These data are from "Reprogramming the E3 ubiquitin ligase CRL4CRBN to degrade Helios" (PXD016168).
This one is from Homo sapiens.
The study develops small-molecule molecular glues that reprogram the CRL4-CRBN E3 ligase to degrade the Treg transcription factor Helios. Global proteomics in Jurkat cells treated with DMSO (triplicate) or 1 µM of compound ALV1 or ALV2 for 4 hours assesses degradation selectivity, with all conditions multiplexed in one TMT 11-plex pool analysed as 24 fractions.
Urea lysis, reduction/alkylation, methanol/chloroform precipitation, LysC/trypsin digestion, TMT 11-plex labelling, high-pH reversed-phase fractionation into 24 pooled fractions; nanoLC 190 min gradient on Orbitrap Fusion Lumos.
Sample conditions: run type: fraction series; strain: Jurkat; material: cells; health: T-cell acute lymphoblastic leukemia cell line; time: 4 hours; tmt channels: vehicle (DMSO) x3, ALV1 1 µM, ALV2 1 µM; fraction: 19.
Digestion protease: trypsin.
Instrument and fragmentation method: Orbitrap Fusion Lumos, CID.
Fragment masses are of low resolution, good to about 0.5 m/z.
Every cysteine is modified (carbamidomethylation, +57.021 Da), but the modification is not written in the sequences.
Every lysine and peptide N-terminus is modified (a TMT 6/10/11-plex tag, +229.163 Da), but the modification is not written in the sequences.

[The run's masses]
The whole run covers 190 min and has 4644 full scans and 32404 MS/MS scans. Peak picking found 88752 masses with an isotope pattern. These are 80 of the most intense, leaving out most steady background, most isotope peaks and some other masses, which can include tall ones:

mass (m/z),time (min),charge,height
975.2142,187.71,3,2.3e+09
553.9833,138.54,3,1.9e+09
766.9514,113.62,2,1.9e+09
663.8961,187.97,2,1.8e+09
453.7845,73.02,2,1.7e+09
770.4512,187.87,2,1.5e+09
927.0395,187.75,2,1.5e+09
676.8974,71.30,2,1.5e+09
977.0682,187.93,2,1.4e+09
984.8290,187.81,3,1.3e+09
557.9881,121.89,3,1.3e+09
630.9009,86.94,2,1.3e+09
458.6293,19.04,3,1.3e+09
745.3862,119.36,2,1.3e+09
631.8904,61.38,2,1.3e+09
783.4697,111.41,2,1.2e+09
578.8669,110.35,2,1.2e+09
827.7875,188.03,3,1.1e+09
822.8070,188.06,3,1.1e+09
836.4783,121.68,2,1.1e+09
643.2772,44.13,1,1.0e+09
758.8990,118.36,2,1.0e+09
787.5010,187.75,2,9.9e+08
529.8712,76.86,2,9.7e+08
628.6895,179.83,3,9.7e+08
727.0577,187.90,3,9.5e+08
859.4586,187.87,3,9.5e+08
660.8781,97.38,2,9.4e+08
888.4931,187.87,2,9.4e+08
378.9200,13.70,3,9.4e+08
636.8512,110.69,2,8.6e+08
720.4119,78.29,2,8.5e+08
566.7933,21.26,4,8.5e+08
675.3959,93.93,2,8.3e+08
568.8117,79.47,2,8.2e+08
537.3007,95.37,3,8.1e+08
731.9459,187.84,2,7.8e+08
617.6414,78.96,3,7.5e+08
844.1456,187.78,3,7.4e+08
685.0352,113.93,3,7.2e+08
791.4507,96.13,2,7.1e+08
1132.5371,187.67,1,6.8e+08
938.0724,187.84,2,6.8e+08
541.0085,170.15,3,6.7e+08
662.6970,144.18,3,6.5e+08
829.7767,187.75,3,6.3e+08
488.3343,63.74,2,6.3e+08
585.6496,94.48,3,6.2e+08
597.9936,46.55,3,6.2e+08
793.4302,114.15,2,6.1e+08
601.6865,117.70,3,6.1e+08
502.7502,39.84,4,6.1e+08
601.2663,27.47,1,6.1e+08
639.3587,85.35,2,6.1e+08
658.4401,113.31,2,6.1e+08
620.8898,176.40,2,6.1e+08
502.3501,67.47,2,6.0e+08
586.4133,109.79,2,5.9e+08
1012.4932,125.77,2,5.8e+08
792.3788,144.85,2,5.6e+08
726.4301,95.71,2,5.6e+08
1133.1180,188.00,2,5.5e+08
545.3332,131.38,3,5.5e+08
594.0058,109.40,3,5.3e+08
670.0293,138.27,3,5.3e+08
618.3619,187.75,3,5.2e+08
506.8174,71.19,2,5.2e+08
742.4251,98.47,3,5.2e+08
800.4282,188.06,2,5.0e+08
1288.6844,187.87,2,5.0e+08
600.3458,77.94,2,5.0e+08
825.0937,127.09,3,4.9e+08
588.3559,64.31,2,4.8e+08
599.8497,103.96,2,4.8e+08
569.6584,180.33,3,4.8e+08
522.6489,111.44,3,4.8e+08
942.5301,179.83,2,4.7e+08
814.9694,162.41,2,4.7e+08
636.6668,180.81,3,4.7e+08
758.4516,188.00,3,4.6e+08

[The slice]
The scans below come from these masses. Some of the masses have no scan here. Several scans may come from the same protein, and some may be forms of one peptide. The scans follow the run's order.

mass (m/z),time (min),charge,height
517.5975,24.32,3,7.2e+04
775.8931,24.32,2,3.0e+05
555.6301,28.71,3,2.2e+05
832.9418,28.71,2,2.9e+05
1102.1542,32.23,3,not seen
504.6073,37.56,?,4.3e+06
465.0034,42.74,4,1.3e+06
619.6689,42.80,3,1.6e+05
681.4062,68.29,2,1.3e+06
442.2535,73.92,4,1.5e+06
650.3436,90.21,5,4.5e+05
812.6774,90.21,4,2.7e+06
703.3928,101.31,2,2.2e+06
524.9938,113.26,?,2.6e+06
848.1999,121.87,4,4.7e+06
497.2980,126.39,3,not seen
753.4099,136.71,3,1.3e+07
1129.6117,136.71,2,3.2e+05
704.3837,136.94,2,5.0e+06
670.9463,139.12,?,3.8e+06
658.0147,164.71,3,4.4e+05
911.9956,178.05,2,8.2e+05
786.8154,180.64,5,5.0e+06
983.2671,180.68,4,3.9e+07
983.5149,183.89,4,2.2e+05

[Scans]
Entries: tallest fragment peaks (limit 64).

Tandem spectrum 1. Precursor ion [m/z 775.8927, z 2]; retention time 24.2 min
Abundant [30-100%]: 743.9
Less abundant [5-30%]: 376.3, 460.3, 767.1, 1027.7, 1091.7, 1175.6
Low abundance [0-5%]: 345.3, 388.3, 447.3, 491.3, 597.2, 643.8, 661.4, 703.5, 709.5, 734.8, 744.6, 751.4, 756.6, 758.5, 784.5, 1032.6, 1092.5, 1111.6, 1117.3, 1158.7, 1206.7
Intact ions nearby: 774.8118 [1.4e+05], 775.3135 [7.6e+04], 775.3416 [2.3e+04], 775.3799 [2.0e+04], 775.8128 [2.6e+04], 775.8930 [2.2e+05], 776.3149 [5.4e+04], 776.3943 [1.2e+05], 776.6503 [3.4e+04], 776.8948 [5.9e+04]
Proposed peptide: DDPQVM(ox)EDK 0.99
From: Proline-rich protein 3 (PRR3, P79522)
Explained peaks:
- b2+, 460.3
- y7+, 1091.7
- b8+, 1175.6
- precursor-H2O++, 767.1
- y1+, 376.3
- b1+, 345.3
- y7+ 13C, 1092.5
- b5+, 784.5

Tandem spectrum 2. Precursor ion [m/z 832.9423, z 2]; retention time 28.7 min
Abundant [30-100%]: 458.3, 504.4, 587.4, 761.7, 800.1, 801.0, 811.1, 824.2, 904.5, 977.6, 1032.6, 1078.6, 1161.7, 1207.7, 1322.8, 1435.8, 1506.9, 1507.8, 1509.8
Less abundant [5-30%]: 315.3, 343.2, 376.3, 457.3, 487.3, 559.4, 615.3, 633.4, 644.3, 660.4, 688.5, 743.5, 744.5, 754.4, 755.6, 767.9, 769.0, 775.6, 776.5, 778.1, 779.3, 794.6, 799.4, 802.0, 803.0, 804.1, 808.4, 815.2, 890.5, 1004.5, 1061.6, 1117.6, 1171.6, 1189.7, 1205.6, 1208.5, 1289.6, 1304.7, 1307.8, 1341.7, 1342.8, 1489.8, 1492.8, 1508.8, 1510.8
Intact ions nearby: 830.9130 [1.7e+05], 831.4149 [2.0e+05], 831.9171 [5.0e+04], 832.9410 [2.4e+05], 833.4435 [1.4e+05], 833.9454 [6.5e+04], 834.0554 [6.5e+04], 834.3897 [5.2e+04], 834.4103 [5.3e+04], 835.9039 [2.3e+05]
Proposed peptide: IDETSEQEQK 0.99
From: 52 kDa repressor of the inhibitor of the protein kinase (THAP12, O43422)
Explained peaks:
- b2+, 458.3
- y8+, 1207.7
- y9+, 1322.8
- precursor-H2O++, 824.2
- y7+, 1078.6
- b8+, 1161.7
- y6+, 977.6
- y2+, 504.4
- b6+, 904.5
- y4+, 761.7
- b3+, 587.4
- b7+, 1032.6
- b9+, 1289.6
- y1+, 376.3
- y3+, 633.4
- b5+, 775.6
- b4+, 688.5
- b1+, 343.2
- y8-H2O+, 1189.7
- y5+, 890.5
- y4-NH3+, 744.5
- a4+, 660.4
- a3+, 559.4
- y9-H2O+, 1304.7
- a1+, 315.3
- b5+ 13C, 776.5
- y3-H2O+, 615.3
- y4-H2O+, 743.5
- y8+ 13C, 1208.5
- y2-NH3+, 487.3
- y7-NH3+, 1061.6
- a7+, 1004.5

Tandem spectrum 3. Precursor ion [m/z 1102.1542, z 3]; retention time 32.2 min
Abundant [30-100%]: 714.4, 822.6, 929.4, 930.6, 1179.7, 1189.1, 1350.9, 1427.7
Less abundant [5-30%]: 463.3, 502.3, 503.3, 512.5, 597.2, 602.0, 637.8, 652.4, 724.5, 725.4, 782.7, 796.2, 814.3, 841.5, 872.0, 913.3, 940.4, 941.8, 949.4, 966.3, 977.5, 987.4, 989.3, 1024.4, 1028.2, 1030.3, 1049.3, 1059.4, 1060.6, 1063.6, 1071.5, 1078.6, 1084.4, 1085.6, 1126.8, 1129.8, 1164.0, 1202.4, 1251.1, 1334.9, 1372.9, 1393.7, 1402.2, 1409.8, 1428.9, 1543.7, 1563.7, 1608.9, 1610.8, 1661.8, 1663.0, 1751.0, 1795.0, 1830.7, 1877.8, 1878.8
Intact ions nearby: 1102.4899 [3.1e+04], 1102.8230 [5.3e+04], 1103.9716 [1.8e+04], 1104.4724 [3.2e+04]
Proposed peptide: NASPNSEPCSSDSVSEPECTTDSSSSK 0.90
From: Vacuolar protein sorting-associated protein 54 (VPS54, Q9P1Q0)
Explained peaks:
- b7+, 929.4
- y13++, 822.6
- y11++, 714.4
- y11+, 1427.7
- b7+ 13C, 930.6
- y20-H2O++, 1179.7
- b14+, 1661.8
- y11+ 13C, 1428.9
- b16+ 13C, 1878.8
- b16+, 1877.8
- b14+ 13C, 1663.0
- b23++, 1334.9
- y7+, 940.4
- y5+, 724.5
- b3+, 502.3
- y11-H2O+, 1409.8
- y2+, 463.3
- y24++, 1402.2
- y14++, 872.0

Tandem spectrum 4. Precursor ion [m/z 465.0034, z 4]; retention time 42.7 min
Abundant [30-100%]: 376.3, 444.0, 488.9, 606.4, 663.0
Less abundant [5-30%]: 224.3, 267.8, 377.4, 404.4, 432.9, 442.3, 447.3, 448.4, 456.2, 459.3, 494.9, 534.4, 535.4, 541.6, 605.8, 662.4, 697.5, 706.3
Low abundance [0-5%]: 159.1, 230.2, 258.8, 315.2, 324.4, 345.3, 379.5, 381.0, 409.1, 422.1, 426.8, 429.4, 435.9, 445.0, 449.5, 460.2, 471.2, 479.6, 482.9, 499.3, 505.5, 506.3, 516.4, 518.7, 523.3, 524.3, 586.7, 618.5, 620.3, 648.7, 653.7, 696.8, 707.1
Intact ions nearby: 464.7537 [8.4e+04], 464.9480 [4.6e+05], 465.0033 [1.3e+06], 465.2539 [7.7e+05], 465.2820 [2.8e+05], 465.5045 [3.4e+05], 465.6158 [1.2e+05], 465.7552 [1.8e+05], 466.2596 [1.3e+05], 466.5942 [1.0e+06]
Proposed peptide: DYHDHIAEISAK 0.99
From: Vacuolar protein sorting-associated protein 54 (VPS54, Q9P1Q0)
Explained peaks:
- y1+, 376.3
- y2+, 447.3
- b10++, 706.3
- b9+++, 442.3
- b8++, 605.8
- y3++, 267.8
- b9++, 662.4
- y3+, 534.4
- y1+ 13C, 377.4
- y2+ 13C, 448.4
- b8+++, 404.4
- b7++, 541.6
- y2++, 224.3
- y3+ 13C, 535.4
- b1+, 345.3
- y4++, 324.4

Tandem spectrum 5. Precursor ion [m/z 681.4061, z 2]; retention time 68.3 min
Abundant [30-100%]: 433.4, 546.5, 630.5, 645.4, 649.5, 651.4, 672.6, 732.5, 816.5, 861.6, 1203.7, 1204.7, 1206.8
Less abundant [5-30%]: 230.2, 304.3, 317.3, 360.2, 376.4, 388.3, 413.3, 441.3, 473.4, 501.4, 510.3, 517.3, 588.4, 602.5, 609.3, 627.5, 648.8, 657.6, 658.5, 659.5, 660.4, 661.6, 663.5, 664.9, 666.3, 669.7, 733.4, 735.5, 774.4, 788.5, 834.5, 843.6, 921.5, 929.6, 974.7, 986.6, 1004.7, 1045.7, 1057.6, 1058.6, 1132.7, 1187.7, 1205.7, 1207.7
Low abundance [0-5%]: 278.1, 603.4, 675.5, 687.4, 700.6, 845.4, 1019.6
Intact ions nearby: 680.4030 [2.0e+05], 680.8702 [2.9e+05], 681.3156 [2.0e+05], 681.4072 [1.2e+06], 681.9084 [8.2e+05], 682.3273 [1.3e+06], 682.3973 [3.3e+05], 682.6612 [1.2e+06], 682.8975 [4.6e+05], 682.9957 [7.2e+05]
Proposed peptide: SALEGEIGK 0.99
From: Membrane-associated guanylate kinase, WW and PDZ domain-containing protein 3 (MAGI3, Q5TCQ9)
Explained peaks:
- precursor-H2O++, 672.6
- y5+, 732.5
- b4+, 630.5
- b6+, 816.5
- y2+, 433.4
- y3+, 546.5
- y6+, 861.6
- b3+, 501.4
- b7+, 929.6
- y7+, 974.7
- b2+, 388.3
- y8+, 1045.7
- y1+, 376.4
- b8+, 986.6
- b1+, 317.3
- a4+, 602.5
- y4-H2O+, 657.6
- a3+, 473.4
- y6-H2O+, 843.6
- a6+, 788.5
- y5+ 13C, 733.4
- a2+, 360.2
- y4+, 675.5
- b5+, 687.4

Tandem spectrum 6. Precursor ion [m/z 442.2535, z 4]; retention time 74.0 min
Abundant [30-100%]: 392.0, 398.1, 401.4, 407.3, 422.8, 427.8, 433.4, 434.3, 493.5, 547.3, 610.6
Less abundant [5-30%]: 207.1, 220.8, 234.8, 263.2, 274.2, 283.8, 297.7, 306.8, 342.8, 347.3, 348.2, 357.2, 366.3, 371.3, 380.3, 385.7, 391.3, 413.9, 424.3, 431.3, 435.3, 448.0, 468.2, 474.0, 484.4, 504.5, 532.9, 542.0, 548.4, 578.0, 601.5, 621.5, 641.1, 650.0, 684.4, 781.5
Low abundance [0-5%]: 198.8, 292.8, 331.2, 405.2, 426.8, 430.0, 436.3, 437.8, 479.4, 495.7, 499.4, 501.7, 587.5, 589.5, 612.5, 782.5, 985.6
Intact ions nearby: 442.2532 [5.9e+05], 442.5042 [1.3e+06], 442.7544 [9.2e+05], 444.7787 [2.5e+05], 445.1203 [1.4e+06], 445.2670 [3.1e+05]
Proposed peptide: THGSFILPHISTAR 0.99
From: Cytosolic iron-sulfur assembly component 3 (CIAO3, Q9H6Q4)
Explained peaks:
- b9+++, 407.3
- y4+, 434.3
- y5+, 547.3
- b7++, 493.5
- b9++, 610.6
- y7++, 391.3
- b9-H2O++, 601.5
- y10++, 578.0
- b8++, 542.0
- b2++, 234.8
- b2+, 468.2
- b4++, 306.8
- b5++, 380.3
- y7+, 781.5
- b7-H2O++, 484.4
- y12++, 650.0
- y9++, 504.5
- y11++, 621.5
- b3++, 263.2
- y6++, 342.8
- b8-H2O++, 532.9
- y4+ 13C, 435.3
- y5+ 13C, 548.4
- y3+, 347.3
- y5++, 274.2
- y8++, 448.0
- y6+, 684.4
- b7+, 985.6
- y7+ 13C, 782.5
- b1+, 331.2

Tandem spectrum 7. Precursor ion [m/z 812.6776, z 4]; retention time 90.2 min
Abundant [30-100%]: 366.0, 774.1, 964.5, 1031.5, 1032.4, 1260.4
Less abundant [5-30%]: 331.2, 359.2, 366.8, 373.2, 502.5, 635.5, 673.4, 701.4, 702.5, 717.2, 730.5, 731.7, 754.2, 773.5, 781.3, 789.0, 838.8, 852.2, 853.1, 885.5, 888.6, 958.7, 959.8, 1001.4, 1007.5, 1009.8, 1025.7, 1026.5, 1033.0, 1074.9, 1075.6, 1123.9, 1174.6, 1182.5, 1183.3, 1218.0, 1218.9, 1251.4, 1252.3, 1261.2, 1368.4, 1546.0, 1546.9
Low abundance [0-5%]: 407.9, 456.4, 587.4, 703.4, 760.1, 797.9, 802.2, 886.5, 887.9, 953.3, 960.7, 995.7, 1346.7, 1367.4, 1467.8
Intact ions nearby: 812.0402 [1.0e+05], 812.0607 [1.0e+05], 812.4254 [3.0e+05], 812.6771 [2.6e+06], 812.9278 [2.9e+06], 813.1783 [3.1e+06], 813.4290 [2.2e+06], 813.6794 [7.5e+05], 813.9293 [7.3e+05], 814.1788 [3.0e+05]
Proposed peptide: EPMNLASQMNKPGMQESADKPTR 0.99
From: Protein SCAI (SCAI, Q8N9R8)
Explained peaks:
- y4++, 366.0
- b4+, 701.4
- b11++, 852.2
- b22+++, 1025.7
- b1+, 359.2
- y4+, 730.5
- y7++, 502.5
- y12++, 773.5
- y15++, 1074.9
- y17++, 1182.5
- b4+ 13C, 702.5
- b6+, 885.5
- a1+, 331.2
- y18++, 1218.0
- y12+ 13C, 1546.9
- y3+, 373.2
- y12+, 1546.0
- y4+ 13C, 731.7
- y20+++, 887.9
- b2+, 456.4
- b3+, 587.4
- b6+ 13C, 886.5

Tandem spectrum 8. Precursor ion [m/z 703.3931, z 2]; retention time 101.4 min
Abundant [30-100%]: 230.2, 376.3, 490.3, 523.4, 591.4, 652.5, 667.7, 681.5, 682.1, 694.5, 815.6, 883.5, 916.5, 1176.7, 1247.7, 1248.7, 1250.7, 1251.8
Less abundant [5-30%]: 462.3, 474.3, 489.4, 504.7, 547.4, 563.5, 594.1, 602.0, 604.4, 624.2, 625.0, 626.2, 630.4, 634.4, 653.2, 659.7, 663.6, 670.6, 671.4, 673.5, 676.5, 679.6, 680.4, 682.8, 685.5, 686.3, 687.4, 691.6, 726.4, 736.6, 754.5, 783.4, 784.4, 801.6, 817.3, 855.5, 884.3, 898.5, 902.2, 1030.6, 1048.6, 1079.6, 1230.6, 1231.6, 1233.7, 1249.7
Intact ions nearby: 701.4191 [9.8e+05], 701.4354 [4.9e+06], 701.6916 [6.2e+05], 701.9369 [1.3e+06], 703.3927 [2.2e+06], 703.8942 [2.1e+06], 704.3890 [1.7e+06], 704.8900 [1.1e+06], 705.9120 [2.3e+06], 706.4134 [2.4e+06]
Proposed peptide: PYTYEFK 0.99
From: Trafficking protein particle complex subunit 10 (TRAPPC10, P48553)
Explained peaks:
- b5+, 883.5
- y2+, 523.4
- y5+, 916.5
- y3+, 652.5
- y4+, 815.6
- precursor-H2O++, 694.5
- b2+, 490.3
- b3+, 591.4
- y1+, 376.3
- b6+, 1030.6
- y6+, 1079.6
- b4+, 754.5
- a2+, 462.3
- a5+, 855.5
- a4+, 726.4
- a3+, 563.5
- y3-H2O+, 634.4
- b5+ 13C, 884.3
- y5-H2O+, 898.5

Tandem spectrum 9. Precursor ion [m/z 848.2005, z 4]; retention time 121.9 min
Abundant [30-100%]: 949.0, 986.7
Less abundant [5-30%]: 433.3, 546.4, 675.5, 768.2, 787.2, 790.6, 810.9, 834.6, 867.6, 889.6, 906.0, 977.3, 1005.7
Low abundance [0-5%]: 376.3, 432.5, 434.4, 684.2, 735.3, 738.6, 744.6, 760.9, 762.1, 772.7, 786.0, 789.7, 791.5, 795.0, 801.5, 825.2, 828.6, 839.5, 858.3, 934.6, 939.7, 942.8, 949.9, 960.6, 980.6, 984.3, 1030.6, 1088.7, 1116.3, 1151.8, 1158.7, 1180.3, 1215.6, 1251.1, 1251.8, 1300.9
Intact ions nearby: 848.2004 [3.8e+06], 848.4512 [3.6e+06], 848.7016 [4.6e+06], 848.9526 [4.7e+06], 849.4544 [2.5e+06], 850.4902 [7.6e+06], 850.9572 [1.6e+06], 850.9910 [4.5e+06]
Proposed peptide: SLQEVDEQPQHPLHVTYAGAAVDELGK 0.99
From: Phosphatidylethanolamine-binding protein 1 (PEBP1, P30086)
Explained peaks:
- b25+++, 986.7
- b24+++, 949.0
- b20+++, 810.9
- y2+, 433.3
- b21+++, 834.6
- b26+++, 1005.7
- b23+++, 906.0
- y5+, 790.6
- b19+++, 787.2
- b22+++, 867.6
- y3+, 546.4
- y6+, 889.6
- y4+, 675.5
- y1+, 376.3
- y5+ 13C, 791.5
- b21++, 1251.1
- b20++, 1215.6
- y7+, 960.6
- y2+ 13C, 434.4

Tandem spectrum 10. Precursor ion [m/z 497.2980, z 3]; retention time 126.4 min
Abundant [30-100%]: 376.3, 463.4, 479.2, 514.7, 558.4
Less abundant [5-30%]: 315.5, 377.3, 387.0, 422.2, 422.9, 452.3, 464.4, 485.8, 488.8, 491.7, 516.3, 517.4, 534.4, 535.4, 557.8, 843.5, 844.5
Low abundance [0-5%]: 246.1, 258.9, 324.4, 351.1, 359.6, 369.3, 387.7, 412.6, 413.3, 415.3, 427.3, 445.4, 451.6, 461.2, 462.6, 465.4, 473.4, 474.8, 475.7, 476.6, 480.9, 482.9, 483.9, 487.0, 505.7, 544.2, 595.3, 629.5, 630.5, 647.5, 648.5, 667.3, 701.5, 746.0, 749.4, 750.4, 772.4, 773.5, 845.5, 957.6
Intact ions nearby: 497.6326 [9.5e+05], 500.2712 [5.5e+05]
Proposed peptide: PTSWAAIASK 0.90
Explained peaks:
- b7++, 479.2
- b8++, 514.7
- y2+, 463.4
- y1+, 376.3
- y3+, 534.4
- b6+, 843.5
- y3-H2O+, 516.3
- b6++, 422.2
- b9++, 557.8
- y1+ 13C, 377.3
- precursor-H2O+++, 491.7
- y4++, 324.4
- b5+, 772.4
- y4+, 647.5
- y4-NH3+, 630.5
- y4-H2O+, 629.5

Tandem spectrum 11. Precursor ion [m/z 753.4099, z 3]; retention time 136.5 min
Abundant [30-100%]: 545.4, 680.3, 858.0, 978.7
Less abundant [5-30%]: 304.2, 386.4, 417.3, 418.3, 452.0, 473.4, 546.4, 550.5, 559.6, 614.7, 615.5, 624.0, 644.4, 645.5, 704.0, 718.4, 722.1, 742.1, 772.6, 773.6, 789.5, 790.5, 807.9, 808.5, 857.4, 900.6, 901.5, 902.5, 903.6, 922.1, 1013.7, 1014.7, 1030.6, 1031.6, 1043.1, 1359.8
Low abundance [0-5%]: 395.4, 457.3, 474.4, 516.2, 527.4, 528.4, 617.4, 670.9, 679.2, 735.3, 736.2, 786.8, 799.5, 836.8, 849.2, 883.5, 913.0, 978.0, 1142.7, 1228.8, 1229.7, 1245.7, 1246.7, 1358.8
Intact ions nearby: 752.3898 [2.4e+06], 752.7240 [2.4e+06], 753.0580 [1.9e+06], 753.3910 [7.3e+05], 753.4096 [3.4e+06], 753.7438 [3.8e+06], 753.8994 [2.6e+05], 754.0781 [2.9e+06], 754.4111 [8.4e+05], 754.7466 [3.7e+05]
Proposed peptide: QQMTALQSQLQQVQLER 0.99
From: Golgin subfamily A member 3 (GOLGA3, Q08378)
Explained peaks:
- b10++, 680.3
- y4+, 545.4
- y7+, 900.6
- y3+, 417.3
- y5+, 644.4
- b13++, 857.4
- y6+, 772.6
- b8++, 559.6
- b5+, 789.5
- b6++, 452.0
- b7+, 1030.6
- y4+ 13C, 546.4
- b12++, 807.9
- b7+ 13C, 1031.6
- y6+ 13C, 773.6
- y10++ or b9-H2O++, 614.7
- b5+ 13C, 790.5
- y8+, 1013.7
- y5+ 13C, 645.5
- y2+, 304.2
- y3+ 13C, 418.3
- b4+, 718.4
- b8-H2O++, 550.5
- y4-H2O+, 527.4
- y10+, 1228.8
- y11++, 679.2
- b9+, 1245.7
- b10+, 1358.8
- b3+, 617.4
- y7-NH3+, 883.5

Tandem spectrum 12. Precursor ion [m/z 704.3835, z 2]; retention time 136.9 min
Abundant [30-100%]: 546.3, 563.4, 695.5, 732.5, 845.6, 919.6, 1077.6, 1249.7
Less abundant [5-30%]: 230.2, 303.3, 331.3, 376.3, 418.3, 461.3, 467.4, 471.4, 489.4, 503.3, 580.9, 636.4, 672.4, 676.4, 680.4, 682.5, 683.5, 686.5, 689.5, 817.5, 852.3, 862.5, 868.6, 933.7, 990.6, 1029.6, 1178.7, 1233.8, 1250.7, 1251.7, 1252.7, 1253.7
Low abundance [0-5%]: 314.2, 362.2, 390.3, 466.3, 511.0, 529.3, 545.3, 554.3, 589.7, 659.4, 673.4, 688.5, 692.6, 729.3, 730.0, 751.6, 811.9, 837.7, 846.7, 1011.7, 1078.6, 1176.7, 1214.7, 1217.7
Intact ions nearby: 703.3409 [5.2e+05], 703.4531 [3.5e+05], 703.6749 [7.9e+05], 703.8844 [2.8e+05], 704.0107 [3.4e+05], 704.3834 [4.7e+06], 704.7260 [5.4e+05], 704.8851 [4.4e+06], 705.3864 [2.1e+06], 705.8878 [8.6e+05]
Proposed peptide: TSAGWLPSFGR 0.99
From: Centrosomal AT-AC splicing factor (CENATAC, Q86UT8)
Explained peaks:
- b6+, 845.6
- b5+, 732.5
- y5+, 563.4
- precursor-H2O++, 695.5
- y10+, 1077.6
- y8+, 919.6
- b4+, 546.3
- b3+, 489.4
- y6+, 676.4
- y9+, 990.6
- b2+, 418.3
- b1+, 331.3
- b10+, 1233.8
- y7+, 862.5
- a6+, 817.5
- b8+, 1029.6
- a3+, 461.3
- a1+, 303.3
- b3-H2O+, 471.4
- y5-H2O+, 545.3
- y6-NH3+, 659.4
- y10+ 13C, 1078.6
- b9+, 1176.7
- y3-NH3+, 362.2
- b8-H2O+, 1011.7
- a2+, 390.3
- y4+, 466.3
- b6+ 13C, 846.7
- b4-NH3+, 529.3

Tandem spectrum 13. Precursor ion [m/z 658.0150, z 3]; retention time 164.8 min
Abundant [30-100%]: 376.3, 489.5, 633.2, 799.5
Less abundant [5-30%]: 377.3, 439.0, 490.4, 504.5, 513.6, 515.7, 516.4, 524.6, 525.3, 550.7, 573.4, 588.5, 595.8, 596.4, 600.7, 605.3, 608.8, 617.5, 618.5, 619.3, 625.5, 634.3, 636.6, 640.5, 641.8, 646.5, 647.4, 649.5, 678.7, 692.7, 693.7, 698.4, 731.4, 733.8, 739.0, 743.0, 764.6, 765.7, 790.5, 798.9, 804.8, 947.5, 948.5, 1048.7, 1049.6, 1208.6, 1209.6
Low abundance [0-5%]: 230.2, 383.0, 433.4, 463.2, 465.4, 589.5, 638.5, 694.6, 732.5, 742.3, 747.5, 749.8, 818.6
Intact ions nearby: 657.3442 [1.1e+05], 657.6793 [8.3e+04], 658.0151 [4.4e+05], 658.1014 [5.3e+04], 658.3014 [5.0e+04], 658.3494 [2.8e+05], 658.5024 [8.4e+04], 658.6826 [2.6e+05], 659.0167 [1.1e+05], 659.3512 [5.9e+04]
Proposed peptide: CLDLSETCFQLK 0.99
From: GDNF-inducible zinc finger protein 1 (GZF1, Q9H116)
Explained peaks:
- y1+, 376.3
- y2+, 489.5
- y3+, 617.5
- b11++, 798.9
- y2+ 13C, 490.4
- y1+ 13C, 377.3
- b9++, 678.7
- y3+ 13C, 618.5
- b6+, 947.5
- y4+, 764.6
- b8-H2O++, 595.8
- b4+, 731.4
- b7+, 1048.7
- b7+ 13C, 1049.6
- b6+ 13C, 948.5
- y6++, 513.6
- b8+, 1208.6
- y4++, 383.0
- b4+ 13C, 732.5
- b5+, 818.6
- b6-H2O++, 465.4

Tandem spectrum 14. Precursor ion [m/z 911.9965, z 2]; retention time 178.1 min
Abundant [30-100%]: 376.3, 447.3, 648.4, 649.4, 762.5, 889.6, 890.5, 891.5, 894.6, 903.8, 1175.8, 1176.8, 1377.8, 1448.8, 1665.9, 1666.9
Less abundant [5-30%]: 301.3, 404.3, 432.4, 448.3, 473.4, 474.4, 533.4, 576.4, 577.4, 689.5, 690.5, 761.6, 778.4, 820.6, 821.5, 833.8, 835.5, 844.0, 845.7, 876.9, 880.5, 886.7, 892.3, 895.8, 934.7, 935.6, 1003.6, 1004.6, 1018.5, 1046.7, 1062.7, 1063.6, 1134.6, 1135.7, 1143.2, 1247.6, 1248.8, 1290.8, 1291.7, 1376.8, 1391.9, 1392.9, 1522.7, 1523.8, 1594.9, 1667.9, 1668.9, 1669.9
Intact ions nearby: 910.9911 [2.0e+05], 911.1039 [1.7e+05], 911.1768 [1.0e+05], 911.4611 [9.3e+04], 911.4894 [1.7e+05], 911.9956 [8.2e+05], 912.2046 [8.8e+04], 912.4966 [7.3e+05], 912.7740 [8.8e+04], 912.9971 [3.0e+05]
Proposed peptide: AMTDLQNMLEAK 0.99
From: Golgin subfamily A member 3 (GOLGA3, Q08378)
Explained peaks:
- b4+, 648.4
- y8+, 1175.8
- y2+, 447.3
- y1+, 376.3
- b6+, 889.6
- y3+, 576.4
- b5+, 761.6
- y5+, 820.6
- y6+, 934.7
- y4+, 689.5
- b10+, 1376.8
- b2+, 432.4
- b9+, 1247.6
- b8+, 1134.6
- y7+, 1062.7
- b1+, 301.3
- b7+, 1003.6
- y5+ 13C, 821.5
- y2+ 13C, 448.3
- y10+, 1391.9
- y3+ 13C, 577.4
- b3+, 533.4
- y9+, 1290.8
- y11+, 1522.7
- a2+, 404.3

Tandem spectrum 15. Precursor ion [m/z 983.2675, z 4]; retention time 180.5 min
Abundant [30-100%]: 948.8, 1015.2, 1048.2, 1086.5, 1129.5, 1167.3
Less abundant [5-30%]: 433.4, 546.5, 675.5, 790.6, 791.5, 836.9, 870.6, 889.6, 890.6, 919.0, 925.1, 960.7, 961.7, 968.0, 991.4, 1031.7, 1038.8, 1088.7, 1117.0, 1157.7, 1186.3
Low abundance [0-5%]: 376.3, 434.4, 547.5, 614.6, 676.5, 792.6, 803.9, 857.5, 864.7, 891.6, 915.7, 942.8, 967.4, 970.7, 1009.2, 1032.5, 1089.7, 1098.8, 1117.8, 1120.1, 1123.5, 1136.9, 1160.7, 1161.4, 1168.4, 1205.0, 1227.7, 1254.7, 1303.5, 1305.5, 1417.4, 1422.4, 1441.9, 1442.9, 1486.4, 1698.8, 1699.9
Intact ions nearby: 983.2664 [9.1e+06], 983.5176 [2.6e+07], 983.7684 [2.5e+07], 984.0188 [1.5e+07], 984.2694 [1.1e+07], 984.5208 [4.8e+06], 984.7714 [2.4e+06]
Against scan 9, this peptide measures about 540.27 Da heavier. The peaks in common include scan 9's y1+, y2+, y3+, y4+, y5+, y6+ and y7+.
Proposed peptide: WSGPLSLQEVDEQPQHPLHVTYAGAAVDELGK 0.99
From: Phosphatidylethanolamine-binding protein 1 (PEBP1, P30086)
Explained peaks:
- y5+, 790.6
- y2+, 433.4
- y5+ 13C, 791.5
- y6+, 889.6
- y4+, 675.5
- y3+, 546.5
- y9+, 1088.7
- y19++, 1117.0
- y7+, 960.7
- y6+ 13C, 890.6
- y8+, 1031.7
- y7+ 13C, 961.7
- y9+ 13C, 1089.7
- y3+ 13C, 547.5
- y2+ 13C, 434.4
- y1+, 376.3
- y8+ 13C, 1032.5
- y4+ 13C, 676.5
- b8+, 1098.8
- b11+, 1441.9
- b13+, 1698.8
- b7+, 970.7
- b9+, 1227.7
- b6+, 857.5

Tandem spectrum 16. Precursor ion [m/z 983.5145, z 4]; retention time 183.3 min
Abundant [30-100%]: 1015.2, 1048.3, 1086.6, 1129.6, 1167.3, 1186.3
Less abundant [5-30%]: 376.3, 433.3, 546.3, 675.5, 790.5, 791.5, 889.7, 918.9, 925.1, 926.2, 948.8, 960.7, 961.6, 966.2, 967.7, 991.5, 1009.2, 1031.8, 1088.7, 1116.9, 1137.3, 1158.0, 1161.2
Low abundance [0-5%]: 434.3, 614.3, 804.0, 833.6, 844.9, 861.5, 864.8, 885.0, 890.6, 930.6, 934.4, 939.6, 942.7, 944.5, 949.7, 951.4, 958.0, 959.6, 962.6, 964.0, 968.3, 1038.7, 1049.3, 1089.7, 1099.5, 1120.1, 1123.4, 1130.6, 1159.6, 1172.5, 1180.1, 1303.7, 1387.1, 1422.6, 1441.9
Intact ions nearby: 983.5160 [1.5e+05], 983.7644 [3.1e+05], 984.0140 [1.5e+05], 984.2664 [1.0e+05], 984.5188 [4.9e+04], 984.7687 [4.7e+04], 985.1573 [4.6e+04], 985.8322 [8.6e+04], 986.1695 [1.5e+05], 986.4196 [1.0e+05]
Proposed peptide: WSGPLSLQEVDEQPQ(deam)HPLHVTYAGAAVDELGK 0.30 or WSGPLSLQEVDEQ(deam)PQHPLHVTYAGAAVDELGK 0.20 or WSGPLSLQEVDEQPQHPLHVTYAGAAVDELGK via the M+1 peak 0.15 or WSGPLSLQ(deam)EVDEQPQHPLHVTYAGAAVDELGK 0.10
From: Phosphatidylethanolamine-binding protein 1 (PEBP1, P30086), if the peptide is right
Explained peaks (first sequence):
- b30+++, 1167.3
- b29+++, 1129.6
- b26+++, 1015.2
- b27+++, 1048.3
- b28+++, 1086.6
- b31+++, 1186.3
- y5+, 790.5
- b25+++, 991.5
- y2+, 433.3
- b23+++, 948.8
- y6+, 889.7
- b24+++, 967.7
- y3+, 546.3
- b30-H2O+++, 1161.2
- b22+++, 925.1
- y7+, 960.7
- y9+, 1088.7
- y4+, 675.5
- y1+, 376.3
- y5+ 13C, 791.5
- y7+ 13C, 961.6
- y9+ 13C, 1089.7
- y6+ 13C, 890.6
- y10+, 1159.6
- y2+ 13C, 434.3

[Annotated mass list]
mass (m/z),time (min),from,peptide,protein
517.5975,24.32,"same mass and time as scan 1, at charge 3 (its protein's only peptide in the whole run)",DDPQVM(ox)EDK,PRR3 (rests on one peptide)
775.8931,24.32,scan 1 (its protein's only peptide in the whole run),DDPQVM(ox)EDK,PRR3 (rests on one peptide)
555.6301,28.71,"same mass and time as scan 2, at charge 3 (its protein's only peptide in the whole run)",IDETSEQEQK,THAP12 (rests on one peptide)
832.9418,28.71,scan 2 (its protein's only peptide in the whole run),IDETSEQEQK,THAP12 (rests on one peptide)
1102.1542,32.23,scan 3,NASPNSEPCSSDSVSEPECTTDSSSSK,VPS54
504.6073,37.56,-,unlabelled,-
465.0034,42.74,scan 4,DYHDHIAEISAK,VPS54
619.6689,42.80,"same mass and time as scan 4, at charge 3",DYHDHIAEISAK,VPS54
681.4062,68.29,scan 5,SALEGEIGK,MAGI3
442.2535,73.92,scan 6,THGSFILPHISTAR,CIAO3
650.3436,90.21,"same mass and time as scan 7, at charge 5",EPMNLASQMNKPGMQESADKPTR,SCAI
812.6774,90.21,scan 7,EPMNLASQMNKPGMQESADKPTR,SCAI
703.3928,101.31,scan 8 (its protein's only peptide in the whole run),PYTYEFK,TRAPPC10 (rests on one peptide)
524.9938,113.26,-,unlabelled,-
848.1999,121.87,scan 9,SLQEVDEQPQHPLHVTYAGAAVDELGK,PEBP1
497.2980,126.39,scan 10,PTSWAAIASK,-
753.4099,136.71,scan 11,QQMTALQSQLQQVQLER,GOLGA3
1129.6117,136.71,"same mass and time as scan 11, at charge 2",QQMTALQSQLQQVQLER,GOLGA3
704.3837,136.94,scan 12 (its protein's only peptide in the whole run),TSAGWLPSFGR,CENATAC (rests on one peptide)
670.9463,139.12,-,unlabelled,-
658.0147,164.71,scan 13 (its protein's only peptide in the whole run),CLDLSETCFQLK,GZF1 (rests on one peptide)
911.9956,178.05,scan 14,AMTDLQNMLEAK,GOLGA3
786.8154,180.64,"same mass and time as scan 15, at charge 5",WSGPLSLQEVDEQPQHPLHVTYAGAAVDELGK,PEBP1
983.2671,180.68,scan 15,WSGPLSLQEVDEQPQHPLHVTYAGAAVDELGK,PEBP1
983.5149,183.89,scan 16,WSGPLSLQEVDEQPQ(deam)HPLHVTYAGAAVDELGK (only a guess),"PEBP1, if the peptide is right"

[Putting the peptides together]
- Scans 3 and 4: 2 peptides of Vacuolar protein sorting-associated protein 54 (VPS54, Q9P1Q0). These scans cover residues 539-565 and 849-860 of its 977 residues.
- Scans 9 and 15: 2 peptides of Phosphatidylethanolamine-binding protein 1 (PEBP1, P30086). These scans cover residues 8-39 of its 187 residues. Scan 16 may belong here too.
- Scans 11 and 14: 2 peptides of Golgin subfamily A member 3 (GOLGA3, Q08378). These scans cover residues 483-494 and 538-554 of its 1498 residues.